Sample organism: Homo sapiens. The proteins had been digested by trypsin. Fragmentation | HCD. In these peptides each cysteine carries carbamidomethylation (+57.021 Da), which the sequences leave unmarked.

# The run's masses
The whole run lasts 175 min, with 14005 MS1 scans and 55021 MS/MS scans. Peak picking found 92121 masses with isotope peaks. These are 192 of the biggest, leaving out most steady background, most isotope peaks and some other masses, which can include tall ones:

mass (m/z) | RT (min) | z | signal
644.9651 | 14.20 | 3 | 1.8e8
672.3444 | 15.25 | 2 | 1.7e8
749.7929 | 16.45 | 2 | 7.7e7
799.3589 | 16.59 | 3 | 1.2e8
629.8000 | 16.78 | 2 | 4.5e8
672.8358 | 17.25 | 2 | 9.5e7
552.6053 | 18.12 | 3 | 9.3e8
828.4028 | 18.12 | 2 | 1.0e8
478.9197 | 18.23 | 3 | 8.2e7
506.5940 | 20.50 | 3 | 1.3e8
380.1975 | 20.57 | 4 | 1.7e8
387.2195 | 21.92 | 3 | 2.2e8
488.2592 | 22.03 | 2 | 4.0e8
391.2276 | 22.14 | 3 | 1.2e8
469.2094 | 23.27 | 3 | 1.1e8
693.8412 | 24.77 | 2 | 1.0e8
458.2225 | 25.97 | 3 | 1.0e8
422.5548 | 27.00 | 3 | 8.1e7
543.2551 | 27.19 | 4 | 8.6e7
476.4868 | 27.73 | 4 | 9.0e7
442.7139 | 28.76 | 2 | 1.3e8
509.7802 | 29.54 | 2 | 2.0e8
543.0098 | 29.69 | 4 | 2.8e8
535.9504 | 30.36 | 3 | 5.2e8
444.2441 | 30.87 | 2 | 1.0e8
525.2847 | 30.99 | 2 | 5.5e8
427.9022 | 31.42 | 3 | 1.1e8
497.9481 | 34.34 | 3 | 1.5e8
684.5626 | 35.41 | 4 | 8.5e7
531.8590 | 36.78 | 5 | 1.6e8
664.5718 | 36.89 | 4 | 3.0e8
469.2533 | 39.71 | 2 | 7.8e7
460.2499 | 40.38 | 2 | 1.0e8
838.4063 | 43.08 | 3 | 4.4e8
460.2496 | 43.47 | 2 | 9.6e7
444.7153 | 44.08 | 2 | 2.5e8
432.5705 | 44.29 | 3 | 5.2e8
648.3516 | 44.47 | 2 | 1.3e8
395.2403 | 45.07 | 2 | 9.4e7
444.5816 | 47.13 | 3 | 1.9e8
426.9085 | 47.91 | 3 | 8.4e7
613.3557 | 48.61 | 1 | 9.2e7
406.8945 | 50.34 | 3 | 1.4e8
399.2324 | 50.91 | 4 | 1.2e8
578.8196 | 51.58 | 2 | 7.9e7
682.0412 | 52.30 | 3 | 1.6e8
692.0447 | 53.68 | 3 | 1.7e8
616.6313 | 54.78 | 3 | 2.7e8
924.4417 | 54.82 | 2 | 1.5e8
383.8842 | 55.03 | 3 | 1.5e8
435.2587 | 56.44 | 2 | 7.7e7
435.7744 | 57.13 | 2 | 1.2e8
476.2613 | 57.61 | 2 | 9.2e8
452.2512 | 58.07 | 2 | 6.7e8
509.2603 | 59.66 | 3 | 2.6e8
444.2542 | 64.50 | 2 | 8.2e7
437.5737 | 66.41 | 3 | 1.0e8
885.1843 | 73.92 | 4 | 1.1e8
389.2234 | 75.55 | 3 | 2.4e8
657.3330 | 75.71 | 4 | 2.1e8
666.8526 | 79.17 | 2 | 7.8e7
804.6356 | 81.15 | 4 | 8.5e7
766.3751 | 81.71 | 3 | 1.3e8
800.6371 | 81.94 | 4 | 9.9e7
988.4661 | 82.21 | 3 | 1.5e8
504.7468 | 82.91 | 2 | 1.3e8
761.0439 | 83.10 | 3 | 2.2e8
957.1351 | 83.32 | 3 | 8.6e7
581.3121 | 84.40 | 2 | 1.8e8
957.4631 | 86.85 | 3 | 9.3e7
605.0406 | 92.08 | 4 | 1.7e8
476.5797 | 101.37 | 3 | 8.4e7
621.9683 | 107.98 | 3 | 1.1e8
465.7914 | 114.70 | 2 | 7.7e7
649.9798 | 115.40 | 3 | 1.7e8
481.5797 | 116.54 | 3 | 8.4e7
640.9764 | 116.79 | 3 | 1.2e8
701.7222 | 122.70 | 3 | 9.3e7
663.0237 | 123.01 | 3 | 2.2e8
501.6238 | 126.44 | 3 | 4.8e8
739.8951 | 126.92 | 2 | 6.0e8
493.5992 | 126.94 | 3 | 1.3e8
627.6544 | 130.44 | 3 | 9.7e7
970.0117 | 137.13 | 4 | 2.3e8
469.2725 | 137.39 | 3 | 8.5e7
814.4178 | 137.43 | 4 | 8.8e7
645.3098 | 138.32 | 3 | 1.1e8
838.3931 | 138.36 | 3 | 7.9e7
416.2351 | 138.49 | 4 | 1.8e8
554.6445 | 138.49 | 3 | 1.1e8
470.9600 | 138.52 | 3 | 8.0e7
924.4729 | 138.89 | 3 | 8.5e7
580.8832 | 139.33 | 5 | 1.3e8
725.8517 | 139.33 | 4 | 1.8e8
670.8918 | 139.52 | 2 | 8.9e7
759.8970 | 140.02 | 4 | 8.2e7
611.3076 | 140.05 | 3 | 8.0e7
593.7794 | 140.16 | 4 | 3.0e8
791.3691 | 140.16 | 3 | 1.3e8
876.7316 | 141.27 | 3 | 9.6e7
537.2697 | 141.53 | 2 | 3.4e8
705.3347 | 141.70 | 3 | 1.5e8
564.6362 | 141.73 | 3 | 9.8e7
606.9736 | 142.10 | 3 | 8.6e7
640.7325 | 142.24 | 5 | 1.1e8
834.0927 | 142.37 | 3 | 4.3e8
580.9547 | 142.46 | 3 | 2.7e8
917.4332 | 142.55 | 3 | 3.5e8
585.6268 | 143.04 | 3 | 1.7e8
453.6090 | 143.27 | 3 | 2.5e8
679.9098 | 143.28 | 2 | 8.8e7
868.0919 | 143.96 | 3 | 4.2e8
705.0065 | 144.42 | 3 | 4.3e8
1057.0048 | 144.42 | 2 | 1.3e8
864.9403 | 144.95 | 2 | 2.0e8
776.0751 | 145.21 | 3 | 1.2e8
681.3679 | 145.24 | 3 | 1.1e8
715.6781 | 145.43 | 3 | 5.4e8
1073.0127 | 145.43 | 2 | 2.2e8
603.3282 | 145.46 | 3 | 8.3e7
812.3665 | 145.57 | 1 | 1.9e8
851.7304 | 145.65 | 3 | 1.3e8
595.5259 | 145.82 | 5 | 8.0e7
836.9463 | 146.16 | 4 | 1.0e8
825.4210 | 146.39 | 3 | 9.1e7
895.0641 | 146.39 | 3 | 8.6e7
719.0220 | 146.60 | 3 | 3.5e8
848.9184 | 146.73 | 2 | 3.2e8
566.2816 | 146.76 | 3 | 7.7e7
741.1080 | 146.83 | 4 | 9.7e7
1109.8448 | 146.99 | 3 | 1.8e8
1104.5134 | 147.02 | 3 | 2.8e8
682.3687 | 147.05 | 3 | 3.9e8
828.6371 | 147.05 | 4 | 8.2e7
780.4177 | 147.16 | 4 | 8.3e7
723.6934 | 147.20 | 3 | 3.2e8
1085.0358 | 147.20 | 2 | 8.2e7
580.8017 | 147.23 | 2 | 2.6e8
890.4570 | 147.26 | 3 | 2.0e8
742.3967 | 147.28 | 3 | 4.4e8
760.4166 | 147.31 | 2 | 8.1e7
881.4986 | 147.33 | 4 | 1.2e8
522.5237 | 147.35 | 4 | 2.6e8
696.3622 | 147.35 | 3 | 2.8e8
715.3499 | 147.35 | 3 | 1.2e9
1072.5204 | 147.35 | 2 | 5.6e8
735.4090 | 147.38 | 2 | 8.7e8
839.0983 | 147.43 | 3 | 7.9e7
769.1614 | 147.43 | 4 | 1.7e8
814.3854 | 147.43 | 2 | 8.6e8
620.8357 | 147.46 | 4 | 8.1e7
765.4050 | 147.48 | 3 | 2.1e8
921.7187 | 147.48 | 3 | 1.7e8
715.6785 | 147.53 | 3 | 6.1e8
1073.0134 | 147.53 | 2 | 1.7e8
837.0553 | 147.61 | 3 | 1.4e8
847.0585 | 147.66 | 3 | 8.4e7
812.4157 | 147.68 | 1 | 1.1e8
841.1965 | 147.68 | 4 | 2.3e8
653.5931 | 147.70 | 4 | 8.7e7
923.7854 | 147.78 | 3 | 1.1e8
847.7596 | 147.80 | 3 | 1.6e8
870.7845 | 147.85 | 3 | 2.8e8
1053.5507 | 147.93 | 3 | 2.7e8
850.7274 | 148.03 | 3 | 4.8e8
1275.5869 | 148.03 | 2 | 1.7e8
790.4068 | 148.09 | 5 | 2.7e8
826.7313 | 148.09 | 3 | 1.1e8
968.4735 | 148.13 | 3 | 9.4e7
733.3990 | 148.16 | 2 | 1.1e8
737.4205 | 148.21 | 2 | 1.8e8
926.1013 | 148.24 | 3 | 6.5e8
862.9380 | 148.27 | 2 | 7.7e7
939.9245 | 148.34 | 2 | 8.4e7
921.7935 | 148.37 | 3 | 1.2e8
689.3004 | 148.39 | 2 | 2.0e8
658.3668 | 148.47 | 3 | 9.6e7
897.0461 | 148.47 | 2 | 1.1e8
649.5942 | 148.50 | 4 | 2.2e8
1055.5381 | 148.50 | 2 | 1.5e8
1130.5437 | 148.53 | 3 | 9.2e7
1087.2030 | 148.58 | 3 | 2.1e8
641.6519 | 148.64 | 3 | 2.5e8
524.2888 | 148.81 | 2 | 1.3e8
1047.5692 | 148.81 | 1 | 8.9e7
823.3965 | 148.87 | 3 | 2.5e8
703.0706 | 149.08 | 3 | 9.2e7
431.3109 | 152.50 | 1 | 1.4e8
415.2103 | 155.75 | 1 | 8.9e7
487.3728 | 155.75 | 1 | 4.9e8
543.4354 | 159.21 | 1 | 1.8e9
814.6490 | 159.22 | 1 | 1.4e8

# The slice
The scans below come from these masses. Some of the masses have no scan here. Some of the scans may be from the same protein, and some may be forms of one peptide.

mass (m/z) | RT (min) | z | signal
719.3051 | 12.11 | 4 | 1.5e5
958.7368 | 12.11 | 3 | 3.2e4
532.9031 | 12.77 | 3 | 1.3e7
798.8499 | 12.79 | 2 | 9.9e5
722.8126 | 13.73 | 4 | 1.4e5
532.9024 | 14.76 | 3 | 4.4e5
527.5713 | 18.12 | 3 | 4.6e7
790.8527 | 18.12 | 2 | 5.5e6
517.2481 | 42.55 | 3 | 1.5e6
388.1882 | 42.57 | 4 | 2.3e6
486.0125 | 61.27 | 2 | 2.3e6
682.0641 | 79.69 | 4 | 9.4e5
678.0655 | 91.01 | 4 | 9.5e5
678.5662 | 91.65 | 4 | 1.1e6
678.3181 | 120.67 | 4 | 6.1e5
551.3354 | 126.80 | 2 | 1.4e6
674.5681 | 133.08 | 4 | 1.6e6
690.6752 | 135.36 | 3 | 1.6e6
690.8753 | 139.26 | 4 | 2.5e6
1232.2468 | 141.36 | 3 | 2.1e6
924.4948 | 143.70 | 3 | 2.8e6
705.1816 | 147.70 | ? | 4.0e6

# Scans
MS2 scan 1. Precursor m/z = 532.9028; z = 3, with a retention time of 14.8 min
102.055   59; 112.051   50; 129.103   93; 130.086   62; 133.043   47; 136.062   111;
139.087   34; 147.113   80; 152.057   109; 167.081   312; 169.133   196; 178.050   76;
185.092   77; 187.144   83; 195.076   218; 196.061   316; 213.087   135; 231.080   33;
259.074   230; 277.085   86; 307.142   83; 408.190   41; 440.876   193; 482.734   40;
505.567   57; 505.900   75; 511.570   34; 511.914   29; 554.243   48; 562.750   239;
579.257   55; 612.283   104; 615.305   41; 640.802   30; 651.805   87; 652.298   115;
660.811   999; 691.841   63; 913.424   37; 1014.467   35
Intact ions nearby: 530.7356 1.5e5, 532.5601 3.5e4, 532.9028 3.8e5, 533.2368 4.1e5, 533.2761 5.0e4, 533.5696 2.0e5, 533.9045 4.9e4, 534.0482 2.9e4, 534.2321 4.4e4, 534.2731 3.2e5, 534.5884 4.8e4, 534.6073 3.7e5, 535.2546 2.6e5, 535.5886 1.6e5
Explained peaks:
ion	m/z
y(1) +K	147.113
y(2) +C	307.142
y(3) +T	408.190
y(5) +GN	579.257
y(8)++ +RQT	482.734
y(9)++ +C	562.750
y(10)++ +V	612.283
y(11)++ +P	660.811
y(11)+++	440.876
b(2) +EM[Oxidation]	277.085
y(1)-H2O	129.103
y(1)-NH3	130.086
y(11)-H2O++	651.805
y(11)-NH3++	652.298
b(2)-CH4SO	213.087
b(2)-H2O	259.074
a(1)	102.055
parent-CH4SO+++	511.570
immonium C(cam)	133.043
First choice: EM[Oxidation]PVCRQTGNTCK (confidence 99%)

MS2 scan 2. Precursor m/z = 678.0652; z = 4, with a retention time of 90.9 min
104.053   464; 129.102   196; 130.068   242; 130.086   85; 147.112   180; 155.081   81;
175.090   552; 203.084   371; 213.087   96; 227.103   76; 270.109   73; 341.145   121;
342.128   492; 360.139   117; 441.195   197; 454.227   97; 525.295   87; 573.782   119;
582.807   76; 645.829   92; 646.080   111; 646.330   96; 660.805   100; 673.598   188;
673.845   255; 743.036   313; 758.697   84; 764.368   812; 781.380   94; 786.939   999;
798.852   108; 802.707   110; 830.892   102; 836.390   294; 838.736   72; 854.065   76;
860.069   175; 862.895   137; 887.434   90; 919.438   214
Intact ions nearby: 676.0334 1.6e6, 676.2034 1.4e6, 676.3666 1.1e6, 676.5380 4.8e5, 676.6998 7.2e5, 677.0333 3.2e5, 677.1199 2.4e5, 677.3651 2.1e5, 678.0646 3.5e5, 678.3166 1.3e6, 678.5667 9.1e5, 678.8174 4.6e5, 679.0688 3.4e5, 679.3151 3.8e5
Explained peaks:
ion	m/z
y(1) +K	147.112
y(11)++	660.805
y(13)++ +EM[Oxidation]	798.852
y(14)++ +K	862.895
y(15)++ +I	919.438
y(19)+++	764.368
y(20)+++ +D	802.707
y(21)+++ +T	836.390
y(22)+++ +A	860.069
b(2) +MA	203.084
y(1)-H2O	129.102
y(1)-NH3	130.086
y(14)-CH4SO++	830.892
y(15)-CH4SO++	887.434
a(2)	175.090
int. DP	213.087
int. PE	227.103
int. PEN	341.145
int. DPE	342.128
int. PENI	454.227
immonium M	104.053
First choice: MATDPENIIKEM[Oxidation]PVCRQTGNTCK (confidence 90%)

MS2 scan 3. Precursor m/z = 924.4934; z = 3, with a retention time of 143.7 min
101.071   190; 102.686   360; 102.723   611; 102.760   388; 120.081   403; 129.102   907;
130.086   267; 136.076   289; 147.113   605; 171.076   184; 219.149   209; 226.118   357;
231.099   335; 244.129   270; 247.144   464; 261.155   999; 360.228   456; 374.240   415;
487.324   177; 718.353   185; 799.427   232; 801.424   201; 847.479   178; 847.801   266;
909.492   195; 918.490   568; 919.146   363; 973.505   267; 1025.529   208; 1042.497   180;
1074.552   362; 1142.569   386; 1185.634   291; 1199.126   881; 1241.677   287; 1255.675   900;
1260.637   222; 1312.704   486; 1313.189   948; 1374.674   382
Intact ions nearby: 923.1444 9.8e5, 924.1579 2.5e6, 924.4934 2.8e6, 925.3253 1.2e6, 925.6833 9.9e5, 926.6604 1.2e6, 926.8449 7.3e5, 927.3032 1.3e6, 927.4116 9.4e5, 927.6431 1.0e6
Explained peaks:
ion	m/z
y(1) +K	147.113
y(2) +N	261.155
y(3) +L	374.240
y(4) +L	487.324
b(2) +TE	231.099
b(7)	799.427
b(9) +PE	1025.529
b(20)++	1142.569
b(21)++ +L	1199.126
b(22)++ +L	1255.675
b(23)++ +N	1312.704
y(1)-H2O	129.102
y(1)-NH3	130.086
y(2)-NH3	244.129
parent-NH3+++	918.490
immonium Q	101.071
First choice: TELEARVPELTTCQELGRSLLLNK selected as M+1 (confidence 90%)

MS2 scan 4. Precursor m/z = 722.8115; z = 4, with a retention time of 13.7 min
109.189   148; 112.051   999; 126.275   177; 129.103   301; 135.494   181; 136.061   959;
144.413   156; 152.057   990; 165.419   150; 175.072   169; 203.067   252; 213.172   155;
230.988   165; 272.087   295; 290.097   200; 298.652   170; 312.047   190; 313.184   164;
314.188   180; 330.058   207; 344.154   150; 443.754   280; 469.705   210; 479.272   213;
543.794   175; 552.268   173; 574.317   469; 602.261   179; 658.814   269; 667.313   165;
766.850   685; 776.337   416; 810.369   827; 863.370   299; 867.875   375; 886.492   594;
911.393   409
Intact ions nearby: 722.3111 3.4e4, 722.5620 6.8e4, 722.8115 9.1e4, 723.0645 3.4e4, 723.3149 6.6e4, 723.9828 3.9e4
Explained peaks:
ion	m/z
y(6)	574.317
y(9) +PSK	886.492
y(9)++	443.754
y(10)++ +A	479.272
y(11)++ +E	543.794
y(13)++ +DD	658.814
y(15)++ +SE	766.850
y(16)++ +S	810.369
y(17)++ +D	867.875
y(18)++ +S	911.393
b(8)	776.337
b(9) +S	863.370
y(1)-H2O	129.103
int. SS	175.072
int. SD	203.067
int. SSD-H2O	272.087
int. SSD	290.097
int. PSK	313.184
First choice: KAAESSSDSSDSDSSEDDEAPSKPAGTTK selected as M+2 (confidence 90%)

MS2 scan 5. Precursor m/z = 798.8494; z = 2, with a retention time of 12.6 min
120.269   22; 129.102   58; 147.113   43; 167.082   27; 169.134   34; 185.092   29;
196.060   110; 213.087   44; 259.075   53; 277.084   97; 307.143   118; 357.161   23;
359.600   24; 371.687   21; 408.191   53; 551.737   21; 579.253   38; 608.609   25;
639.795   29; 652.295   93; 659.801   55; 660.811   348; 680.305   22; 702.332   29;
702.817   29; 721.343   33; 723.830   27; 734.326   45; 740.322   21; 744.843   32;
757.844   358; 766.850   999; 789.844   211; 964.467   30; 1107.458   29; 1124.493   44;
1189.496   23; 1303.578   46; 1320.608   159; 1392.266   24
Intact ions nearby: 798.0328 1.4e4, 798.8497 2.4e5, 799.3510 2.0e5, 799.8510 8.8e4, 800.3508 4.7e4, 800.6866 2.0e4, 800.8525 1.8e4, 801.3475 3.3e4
Same neutral mass as scan 1, in a different charge state, but 2 min earlier. Shared peaks include scan 1's b(2), y(1), y(2), y(3), y(5) and y(11)++.
Explained peaks:
ion	m/z
y(1) +K	147.113
y(2) +C	307.143
y(3) +T	408.191
y(5) +GN	579.253
y(6) +T	680.305
y(8) +RQ	964.467
y(9) +C	1124.493
y(11) +PV	1320.608
y(11)++	660.811
y(12)++ +M[Oxidation]	734.326
b(2) +EM[Oxidation]	277.084
b(10)	1189.496
y(1)-H2O	129.102
y(9)-NH3	1107.458
y(11)-NH3	1303.578
y(11)-NH3++	652.295
y(12)-CH4SO++	702.332
b(2)-CH4SO	213.087
b(2)-H2O	259.075
parent-CH4SO++	766.850
parent-H2O++	789.844
int. PVC	357.161
First choice: EM[Oxidation]PVCRQTGNTCK (confidence 99%)

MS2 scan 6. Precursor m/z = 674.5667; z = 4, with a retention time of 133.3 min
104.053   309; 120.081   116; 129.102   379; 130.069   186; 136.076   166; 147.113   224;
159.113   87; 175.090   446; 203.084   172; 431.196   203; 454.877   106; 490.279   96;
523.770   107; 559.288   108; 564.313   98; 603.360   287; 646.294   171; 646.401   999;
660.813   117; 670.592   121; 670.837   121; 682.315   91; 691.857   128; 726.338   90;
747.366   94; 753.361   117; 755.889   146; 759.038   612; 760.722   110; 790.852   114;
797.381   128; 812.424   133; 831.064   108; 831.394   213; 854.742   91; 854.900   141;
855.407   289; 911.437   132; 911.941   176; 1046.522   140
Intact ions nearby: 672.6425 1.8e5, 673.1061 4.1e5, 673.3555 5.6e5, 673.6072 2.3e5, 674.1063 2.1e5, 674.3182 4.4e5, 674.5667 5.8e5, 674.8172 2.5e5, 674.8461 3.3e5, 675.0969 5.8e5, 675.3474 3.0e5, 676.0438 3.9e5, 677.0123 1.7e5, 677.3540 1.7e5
Explained peaks:
ion	m/z
y(1) +K	147.113
y(11)++	660.813
y(12)++ +M	726.338
y(13)++ +E	790.852
y(14)++ +K	854.900
y(15)++ +I	911.437
y(19)+++	759.038
y(20)+++ +D	797.381
y(21)+++ +T	831.064
y(22)+++ +A	854.742
b(2) +MA	203.084
y(1)-H2O	129.102
a(2)	175.090
immonium M	104.053
y(21)+++ M+1	831.394
y(14)++ M+1	855.407
y(15)++ M+1	911.941
First choice: MATDPENIIKEMPVCRQTGNTCK selected as M+2 (confidence 75%); MATDPEN[Deamidated]IIKEMPVCRQTGNTCK selected as M+1 (confidence 15%)
The 1 Da shift has two readings: isotope or deamidation.

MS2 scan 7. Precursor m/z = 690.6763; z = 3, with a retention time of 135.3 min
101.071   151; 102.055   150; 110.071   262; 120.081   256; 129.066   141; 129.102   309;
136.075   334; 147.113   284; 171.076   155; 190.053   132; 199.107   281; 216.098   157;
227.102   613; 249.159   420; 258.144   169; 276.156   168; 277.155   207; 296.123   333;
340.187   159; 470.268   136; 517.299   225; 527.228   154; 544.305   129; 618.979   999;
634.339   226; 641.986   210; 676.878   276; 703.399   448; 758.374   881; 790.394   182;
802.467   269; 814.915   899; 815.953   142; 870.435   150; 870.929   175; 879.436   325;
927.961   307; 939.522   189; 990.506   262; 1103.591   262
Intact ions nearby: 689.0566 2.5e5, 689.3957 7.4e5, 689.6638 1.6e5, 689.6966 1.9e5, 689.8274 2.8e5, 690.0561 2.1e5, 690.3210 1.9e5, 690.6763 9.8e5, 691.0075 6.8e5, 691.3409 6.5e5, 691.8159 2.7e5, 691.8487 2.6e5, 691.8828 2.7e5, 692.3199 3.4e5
Explained peaks:
ion	m/z
y(1) +K	147.113
y(2) +E	276.156
y(4) +LQ	517.299
y(6) +SV	703.399
y(7) +V	802.467
y(8) +H	939.522
y(8)++	470.268
y(13)++	758.374
y(14)++ +L	814.915
y(15)++ +E	879.436
y(16)++ +P	927.961
y(16)+++	618.979
b(2) +AG	129.066
b(3) +S	216.098
y(1)-H2O	129.102
y(2)-H2O	258.144
y(15)-H2O++	870.435
y(15)-NH3++	870.929
a(2)	101.071
int. PE-CO	199.107
int. PE	227.102
int. PEL	340.187
immonium E	102.055
immonium H	110.071
immonium F	120.081
First choice: AGSPELGQDFEHVSVLQEK (confidence 99%)

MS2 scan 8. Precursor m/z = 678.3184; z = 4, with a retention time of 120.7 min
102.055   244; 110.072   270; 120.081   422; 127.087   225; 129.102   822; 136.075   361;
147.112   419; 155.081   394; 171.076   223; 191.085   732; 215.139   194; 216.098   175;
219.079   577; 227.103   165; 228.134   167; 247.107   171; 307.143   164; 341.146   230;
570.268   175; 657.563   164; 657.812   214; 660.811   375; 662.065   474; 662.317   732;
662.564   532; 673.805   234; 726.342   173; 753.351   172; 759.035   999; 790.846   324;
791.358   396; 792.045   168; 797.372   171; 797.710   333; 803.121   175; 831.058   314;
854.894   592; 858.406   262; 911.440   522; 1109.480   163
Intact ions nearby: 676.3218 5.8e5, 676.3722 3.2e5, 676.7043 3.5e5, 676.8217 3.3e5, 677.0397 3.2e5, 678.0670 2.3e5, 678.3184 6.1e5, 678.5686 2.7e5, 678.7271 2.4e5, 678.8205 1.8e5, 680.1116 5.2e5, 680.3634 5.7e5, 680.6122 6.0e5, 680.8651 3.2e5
Explained peaks:
ion	m/z
y(1) +K	147.112
y(2) +C	307.143
y(11)++	660.811
y(13)++ +EM	790.846
y(14)++ +K	854.894
y(14)+++	570.268
y(15)++ +I	911.440
y(19)+++	759.035
y(20)+++ +D	797.372
y(21)+++ +T	831.058
b(2) +M[Oxidation]A	219.079
y(1)-H2O	129.102
b(2)-CH4SO	155.081
a(2)	191.085
parent-CH4SO++++	662.065
parent-NH3++++	673.805
int. NT	216.098
int. PE	227.103
int. NI	228.134
int. PEN	341.146
immonium E	102.055
parent-CH4SO++++ M+1	662.317
parent-CH4SO++++ M+2	662.564
y(20)+++ M+1	797.710
First choice: M[Oxidation]ATDPENIIKEMPVCRQTGNTCK selected as M+1 (confidence 90%)

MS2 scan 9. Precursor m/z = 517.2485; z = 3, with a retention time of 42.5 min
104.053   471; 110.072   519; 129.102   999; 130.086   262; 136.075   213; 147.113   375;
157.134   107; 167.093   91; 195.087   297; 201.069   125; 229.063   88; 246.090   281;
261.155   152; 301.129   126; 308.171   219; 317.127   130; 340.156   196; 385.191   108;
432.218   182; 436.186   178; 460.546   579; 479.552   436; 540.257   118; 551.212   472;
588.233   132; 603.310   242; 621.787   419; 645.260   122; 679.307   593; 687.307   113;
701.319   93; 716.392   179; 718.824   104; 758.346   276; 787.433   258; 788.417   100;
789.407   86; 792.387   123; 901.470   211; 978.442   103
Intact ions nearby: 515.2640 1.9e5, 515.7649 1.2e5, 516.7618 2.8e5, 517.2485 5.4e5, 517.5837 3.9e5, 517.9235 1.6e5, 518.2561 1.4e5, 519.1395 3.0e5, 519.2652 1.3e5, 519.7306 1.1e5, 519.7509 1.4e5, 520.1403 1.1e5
Explained peaks:
ion	m/z
y(1) +K	147.113
y(3) +CE	436.186
y(4) +D	551.212
y(5) +K	679.307
y(5)++	340.156
y(6) +I	792.387
y(7)++ +A	432.218
y(9)++ +TD	540.257
y(10)++ +Y	621.787
y(11)+++ +H	460.546
y(12)++ +G	718.824
y(12)+++	479.552
b(3) +LGH	308.171
b(6) +YTD	687.307
b(7) +A	758.346
y(1)-H2O	129.102
y(1)-NH3	130.086
int. GH-CO	167.093
int. GH	195.087
int. HY	301.129
immonium H	110.072
immonium Y	136.075
First choice: LGHYTDAIKDCEK (confidence 99%)
Further peaks fit a co-eluting peptide: MNALNEVNK, charge 2, m/z 516.76; its peaks: b(2) 246.090, y(2) 261.155, b(3) 317.127, y(5) 603.310, y(6) 716.392, y(7) 787.433, y(8) 901.470

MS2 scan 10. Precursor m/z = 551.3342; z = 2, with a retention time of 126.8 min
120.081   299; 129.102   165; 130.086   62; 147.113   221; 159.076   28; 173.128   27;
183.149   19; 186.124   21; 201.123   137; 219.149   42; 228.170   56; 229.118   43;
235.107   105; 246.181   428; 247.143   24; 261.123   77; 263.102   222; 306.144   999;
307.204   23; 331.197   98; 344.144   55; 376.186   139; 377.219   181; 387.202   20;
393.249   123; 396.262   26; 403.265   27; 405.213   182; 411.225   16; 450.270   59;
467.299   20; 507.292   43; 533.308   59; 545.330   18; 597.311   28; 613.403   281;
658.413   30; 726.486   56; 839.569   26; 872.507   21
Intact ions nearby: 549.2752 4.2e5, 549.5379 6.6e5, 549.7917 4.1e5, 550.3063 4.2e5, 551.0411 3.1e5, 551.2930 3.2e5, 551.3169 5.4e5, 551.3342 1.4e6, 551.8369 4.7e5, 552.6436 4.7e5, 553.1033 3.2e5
Explained peaks:
ion	m/z
y(1) +K	147.113
y(4) +GKA	403.265
y(6) +PI	613.403
y(6)++	307.204
y(7) +I	726.486
y(8) +L	839.569
b(2) +DF	263.102
b(3) +L	376.186
y(1)-H2O	129.102
y(1)-NH3	130.086
y(2)-NH3	201.123
a(2)	235.107
int. PIGK	396.262
int. PIGKA	467.299
immonium F	120.081
First choice: DFLIPIGKAK (confidence 99%)

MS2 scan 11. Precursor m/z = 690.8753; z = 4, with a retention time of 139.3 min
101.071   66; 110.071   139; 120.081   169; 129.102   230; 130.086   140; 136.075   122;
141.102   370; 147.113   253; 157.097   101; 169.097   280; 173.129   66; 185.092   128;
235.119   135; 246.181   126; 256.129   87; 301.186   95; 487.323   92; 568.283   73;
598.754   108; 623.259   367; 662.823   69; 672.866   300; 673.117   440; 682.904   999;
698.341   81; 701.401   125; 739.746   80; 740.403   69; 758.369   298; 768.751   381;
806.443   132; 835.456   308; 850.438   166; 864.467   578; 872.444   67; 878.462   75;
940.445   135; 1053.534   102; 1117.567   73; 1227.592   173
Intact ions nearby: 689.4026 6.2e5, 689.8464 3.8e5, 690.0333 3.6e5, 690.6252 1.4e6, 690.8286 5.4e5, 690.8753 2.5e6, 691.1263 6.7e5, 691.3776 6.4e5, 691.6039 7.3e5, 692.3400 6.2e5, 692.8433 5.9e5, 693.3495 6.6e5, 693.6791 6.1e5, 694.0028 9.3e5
Explained peaks:
ion	m/z
y(1) +K	147.113
y(2) +V	246.181
y(4) +QL	487.323
y(12)++	682.904
y(19)+++	701.401
y(20)+++ +D	739.746
y(21)+++ +S	768.751
y(22)+++ +L	806.443
y(23)+++ +S	835.456
y(24)+++ +S	864.467
y(25)++++ +P	672.866
b(2) +AP	169.097
b(3) +S	256.129
b(14)++	698.341
y(1)-H2O	129.102
y(1)-NH3	130.086
b(15)-NH3++	758.369
a(2)	141.102
int. VG	157.097
int. PS	185.092
int. PQRAD	568.283
immonium Q	101.071
immonium H	110.071
y(25)++++ M+1	673.117
First choice: APSSLSDAVPQRADHRVVGTIDQLVK selected as M+1 (confidence 90%)

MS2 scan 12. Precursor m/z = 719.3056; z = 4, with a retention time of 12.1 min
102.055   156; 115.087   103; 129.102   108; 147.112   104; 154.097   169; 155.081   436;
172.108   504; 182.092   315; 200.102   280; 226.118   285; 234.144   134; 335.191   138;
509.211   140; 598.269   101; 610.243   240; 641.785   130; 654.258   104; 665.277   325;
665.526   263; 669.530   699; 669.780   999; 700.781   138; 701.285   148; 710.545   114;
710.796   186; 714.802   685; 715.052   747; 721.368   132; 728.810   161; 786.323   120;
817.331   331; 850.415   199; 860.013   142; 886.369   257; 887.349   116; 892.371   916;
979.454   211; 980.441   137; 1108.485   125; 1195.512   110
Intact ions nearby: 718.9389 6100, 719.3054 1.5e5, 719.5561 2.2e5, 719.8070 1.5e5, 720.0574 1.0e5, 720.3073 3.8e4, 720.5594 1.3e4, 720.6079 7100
Explained peaks:
ion	m/z
y(1) +K	147.112
y(2) +S	234.144
y(3) +T	335.191
y(6) +EEK	721.368
y(7) +E	850.415
y(8) +E	979.454
y(9) +E	1108.485
y(10) +S	1195.512
y(10)++	598.269
y(11)++ +S	641.785
y(13)++ +SS	728.810
y(14)++ +D	786.323
y(16)++ +DS	887.349
y(23)+++	817.331
y(24)+++ +Q	860.013
y(25)+++ +P	892.371
y(25)++++	669.530
b(2) +QA	200.102
y(1)-H2O	129.102
b(2)-H2O	182.092
b(14)-H2O++	700.781
b(14)-NH3++	701.285
a(2)	172.108
parent-H2O++++	714.802
parent-NH3++++	715.052
int. PQ	226.118
immonium E	102.055
y(25)++++ M+1	669.780
First choice: QAPQGSRDSSSDSDSSSSEEEEEKTSK (confidence 99%)

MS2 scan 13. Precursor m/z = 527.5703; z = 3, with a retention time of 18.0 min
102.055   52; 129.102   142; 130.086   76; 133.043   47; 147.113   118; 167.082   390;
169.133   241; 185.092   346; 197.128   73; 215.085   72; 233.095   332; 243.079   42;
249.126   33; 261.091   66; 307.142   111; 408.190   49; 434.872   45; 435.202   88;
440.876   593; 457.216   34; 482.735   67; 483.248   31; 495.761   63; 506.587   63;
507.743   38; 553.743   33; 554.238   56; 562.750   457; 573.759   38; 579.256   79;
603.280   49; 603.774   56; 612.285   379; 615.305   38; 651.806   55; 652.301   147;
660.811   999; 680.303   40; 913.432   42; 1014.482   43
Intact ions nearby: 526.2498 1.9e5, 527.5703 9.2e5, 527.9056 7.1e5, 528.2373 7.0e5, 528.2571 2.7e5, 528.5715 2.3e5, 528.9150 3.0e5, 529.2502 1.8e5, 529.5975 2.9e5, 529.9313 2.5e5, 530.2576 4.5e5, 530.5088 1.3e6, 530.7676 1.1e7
Against scan 5, this peptide measures about 16.00 Da lighter. The peaks in common include that scan's y(1), y(2), y(3), y(5), y(6) and y(11)++. Shifted by that mass: scan 5's b(2) to 261.091.
Explained peaks:
ion	m/z
y(1) +K	147.113
y(2) +C	307.142
y(3) +T	408.190
y(5) +GN	579.256
y(6) +T	680.303
y(8)++ +RQ	482.735
y(9)++ +C	562.750
y(10)++ +V	612.285
y(11)++ +P	660.811
y(11)+++	440.876
b(2) +EM	261.091
b(4) +PV	457.216
y(1)-H2O	129.102
y(1)-NH3	130.086
y(9)-H2O++	553.743
y(9)-NH3++	554.238
y(10)-H2O++	603.280
y(10)-NH3++	603.774
y(11)-H2O++	651.806
y(11)-NH3++	652.301
b(2)-H2O	243.079
a(1)	102.055
a(2)	233.095
int. PV-CO	169.133
int. PV	197.128
immonium C(cam)	133.043
First choice: EMPVCRQTGNTCK (confidence 99%)

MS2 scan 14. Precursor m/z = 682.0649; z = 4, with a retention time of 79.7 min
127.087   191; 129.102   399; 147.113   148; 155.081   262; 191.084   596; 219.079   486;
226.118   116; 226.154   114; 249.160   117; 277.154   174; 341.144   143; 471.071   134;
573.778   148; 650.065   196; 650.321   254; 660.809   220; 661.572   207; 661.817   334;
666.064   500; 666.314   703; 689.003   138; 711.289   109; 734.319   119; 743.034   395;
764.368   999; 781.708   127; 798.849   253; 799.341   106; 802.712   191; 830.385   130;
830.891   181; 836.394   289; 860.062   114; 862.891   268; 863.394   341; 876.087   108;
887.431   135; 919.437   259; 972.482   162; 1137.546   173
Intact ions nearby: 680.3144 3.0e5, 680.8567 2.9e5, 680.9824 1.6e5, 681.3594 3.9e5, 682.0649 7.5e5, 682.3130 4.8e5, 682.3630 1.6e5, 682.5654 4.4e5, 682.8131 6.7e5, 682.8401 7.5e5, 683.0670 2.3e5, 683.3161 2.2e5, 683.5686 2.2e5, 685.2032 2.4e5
Compared with scan 2, the neutral mass is about 16.00 Da heavier. Shared peaks include scan 2's y(11)++, y(13)++, y(14)++, y(15)++, y(19)+++, y(20)+++, y(21)+++ and y(22)+++. Shifted by that mass: that scan's b(2) to 219.079.
Explained peaks:
ion	m/z
y(1) +K	147.113
y(11)++	660.809
y(12)++ +M[Oxidation]	734.319
y(13)++ +E	798.849
y(14)++ +K	862.891
y(15)++ +I	919.437
y(17)+++ +NI	689.003
y(19)+++ +PE	764.368
y(20)+++ +D	802.712
y(21)+++ +T	836.394
y(22)+++ +A	860.062
b(2) +M[Oxidation]A	219.079
y(1)-H2O	129.102
y(14)-CH4SO++	830.891
y(19)-NH3++	1137.546
b(2)-CH4SO	155.081
b(7)-CH4SO	711.289
a(2)	191.084
parent-CH4SO++++	666.064
int. PEN	341.144
parent-CH4SO++++ M+1	666.314
y(14)++ M+1	863.394
First choice: M[Oxidation]ATDPENIIKEM[Oxidation]PVCRQTGNTCK (confidence 99%)

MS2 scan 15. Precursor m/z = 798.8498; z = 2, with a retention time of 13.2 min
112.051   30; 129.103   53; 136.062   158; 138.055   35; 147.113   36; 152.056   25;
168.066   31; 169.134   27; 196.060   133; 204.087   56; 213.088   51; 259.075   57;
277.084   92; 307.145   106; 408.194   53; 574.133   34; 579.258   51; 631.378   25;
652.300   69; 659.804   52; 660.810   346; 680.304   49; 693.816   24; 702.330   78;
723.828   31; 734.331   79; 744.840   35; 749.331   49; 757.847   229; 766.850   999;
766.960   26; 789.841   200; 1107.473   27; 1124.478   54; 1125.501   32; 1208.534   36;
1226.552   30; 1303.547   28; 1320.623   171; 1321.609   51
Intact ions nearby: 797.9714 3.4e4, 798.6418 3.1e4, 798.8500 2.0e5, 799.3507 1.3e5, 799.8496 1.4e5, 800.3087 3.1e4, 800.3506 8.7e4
The same precursor as scan 5. Recurring here: scan 5's y(2), y(3), y(5), y(6), y(9), y(11), y(11)++ and y(12)++.
Explained peaks:
ion	m/z
y(1) +K	147.113
y(2) +C	307.145
y(3) +T	408.194
y(5) +GN	579.258
y(6) +T	680.304
y(9) +CRQ	1124.478
y(11) +PV	1320.623
y(11)++	660.810
y(12)++ +M[Oxidation]	734.331
b(2) +EM[Oxidation]	277.084
y(1)-H2O	129.103
y(9)-NH3	1107.473
y(11)-NH3++	652.300
y(12)-CH4SO++	702.330
b(2)-CH4SO	213.088
b(2)-H2O	259.075
parent-CH4SO++	766.850
parent-H2O++	789.841
First choice: EM[Oxidation]PVCRQTGNTCK (confidence 99%)

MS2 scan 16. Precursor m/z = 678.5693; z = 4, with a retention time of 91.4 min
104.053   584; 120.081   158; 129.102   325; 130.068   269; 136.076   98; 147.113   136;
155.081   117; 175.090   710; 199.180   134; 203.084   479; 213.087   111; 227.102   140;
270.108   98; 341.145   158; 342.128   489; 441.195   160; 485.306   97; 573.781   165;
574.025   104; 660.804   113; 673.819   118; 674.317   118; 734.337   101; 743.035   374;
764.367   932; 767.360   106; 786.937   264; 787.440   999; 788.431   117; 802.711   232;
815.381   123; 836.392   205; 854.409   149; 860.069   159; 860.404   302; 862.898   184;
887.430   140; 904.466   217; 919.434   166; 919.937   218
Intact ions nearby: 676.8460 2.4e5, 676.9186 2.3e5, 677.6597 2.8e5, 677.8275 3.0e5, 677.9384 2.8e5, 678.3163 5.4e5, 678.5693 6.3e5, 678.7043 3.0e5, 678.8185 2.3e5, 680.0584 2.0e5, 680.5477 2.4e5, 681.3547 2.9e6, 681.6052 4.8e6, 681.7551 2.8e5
Explained peaks:
ion	m/z
y(1) +K	147.113
y(11)++	660.804
y(12)++ +M[Oxidation]	734.337
y(14)++ +KE	862.898
y(15)++ +I	919.434
y(19)+++	764.367
y(20)+++ +D	802.711
y(21)+++ +T	836.392
y(22)+++ +A	860.069
b(2) +MA	203.084
y(1)-H2O	129.102
a(2)	175.090
parent-NH3++++	673.819
int. DP	213.087
int. PE	227.102
int. PEN	341.145
int. DPE	342.128
immonium M	104.053
y(22)+++ M+1	860.404
y(15)++ M+1	919.937
First choice: MATDPENIIKEM[Oxidation]PVCRQTGNTCK selected as M+2 (confidence 85%); something unlisted (confidence 15%)

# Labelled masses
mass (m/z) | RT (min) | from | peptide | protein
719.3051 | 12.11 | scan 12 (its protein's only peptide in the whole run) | QAPQGSRDSSSDSDSSSSEEEEEKTSK | NOLC1 (rests on one peptide)
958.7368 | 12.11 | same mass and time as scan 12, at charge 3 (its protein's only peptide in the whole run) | QAPQGSRDSSSDSDSSSSEEEEEKTSK | NOLC1 (rests on one peptide)
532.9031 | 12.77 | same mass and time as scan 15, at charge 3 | EM[Oxidation]PVCRQTGNTCK | SYP
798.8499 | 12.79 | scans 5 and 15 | EM[Oxidation]PVCRQTGNTCK | SYP
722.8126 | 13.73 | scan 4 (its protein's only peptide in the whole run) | KAAESSSDSSDSDSSEDDEAPSKPAGTTK selected as M+2 | NOLC1 (rests on one peptide)
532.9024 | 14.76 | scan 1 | EM[Oxidation]PVCRQTGNTCK | SYP
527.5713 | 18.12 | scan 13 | EMPVCRQTGNTCK | SYP
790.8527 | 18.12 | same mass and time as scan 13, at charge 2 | EMPVCRQTGNTCK | SYP
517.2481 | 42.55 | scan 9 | LGHYTDAIKDCEK | SGTB
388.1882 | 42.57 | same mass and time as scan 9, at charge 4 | LGHYTDAIKDCEK | SGTB
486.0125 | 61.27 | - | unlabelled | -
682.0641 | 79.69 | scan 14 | M[Oxidation]ATDPENIIKEM[Oxidation]PVCRQTGNTCK | SYP
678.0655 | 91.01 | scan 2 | MATDPENIIKEM[Oxidation]PVCRQTGNTCK | SYP
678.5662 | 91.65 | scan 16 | MATDPENIIKEM[Oxidation]PVCRQTGNTCK selected as M+2 | SYP
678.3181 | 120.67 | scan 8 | M[Oxidation]ATDPENIIKEMPVCRQTGNTCK selected as M+1 | SYP
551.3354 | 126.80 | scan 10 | DFLIPIGKAK | PDHB
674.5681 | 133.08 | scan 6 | MATDPENIIKEMPVCRQTGNTCK selected as M+2 (uncertain) | SYP
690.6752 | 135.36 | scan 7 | AGSPELGQDFEHVSVLQEK | SPTBN4
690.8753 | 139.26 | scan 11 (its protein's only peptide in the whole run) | APSSLSDAVPQRADHRVVGTIDQLVK selected as M+1 | SUGP2 (rests on one peptide)
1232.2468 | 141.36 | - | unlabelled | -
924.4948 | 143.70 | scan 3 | TELEARVPELTTCQELGRSLLLNK selected as M+1 | SPTBN4
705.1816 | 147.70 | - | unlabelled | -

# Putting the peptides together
- Scans 1, 2, 5, 6, 8, 13, 14, 15 and 16: 2 peptides of Synaptophysin (SYP, P08247). These scans cover residues 169-191 of its 313 residues.
- Scans 3 and 7: 2 peptides of Spectrin beta chain, non-erythrocytic 4 (SPTBN4, Q9H254). These scans cover residues 1750-1768 and 1989-2012 of its 2564 residues.
- Scans 4 and 12: 2 peptides of Nucleolar and coiled-body phosphoprotein 1 (NOLC1, Q14978). These scans cover residues 357-385 and 461-487 of its 699 residues.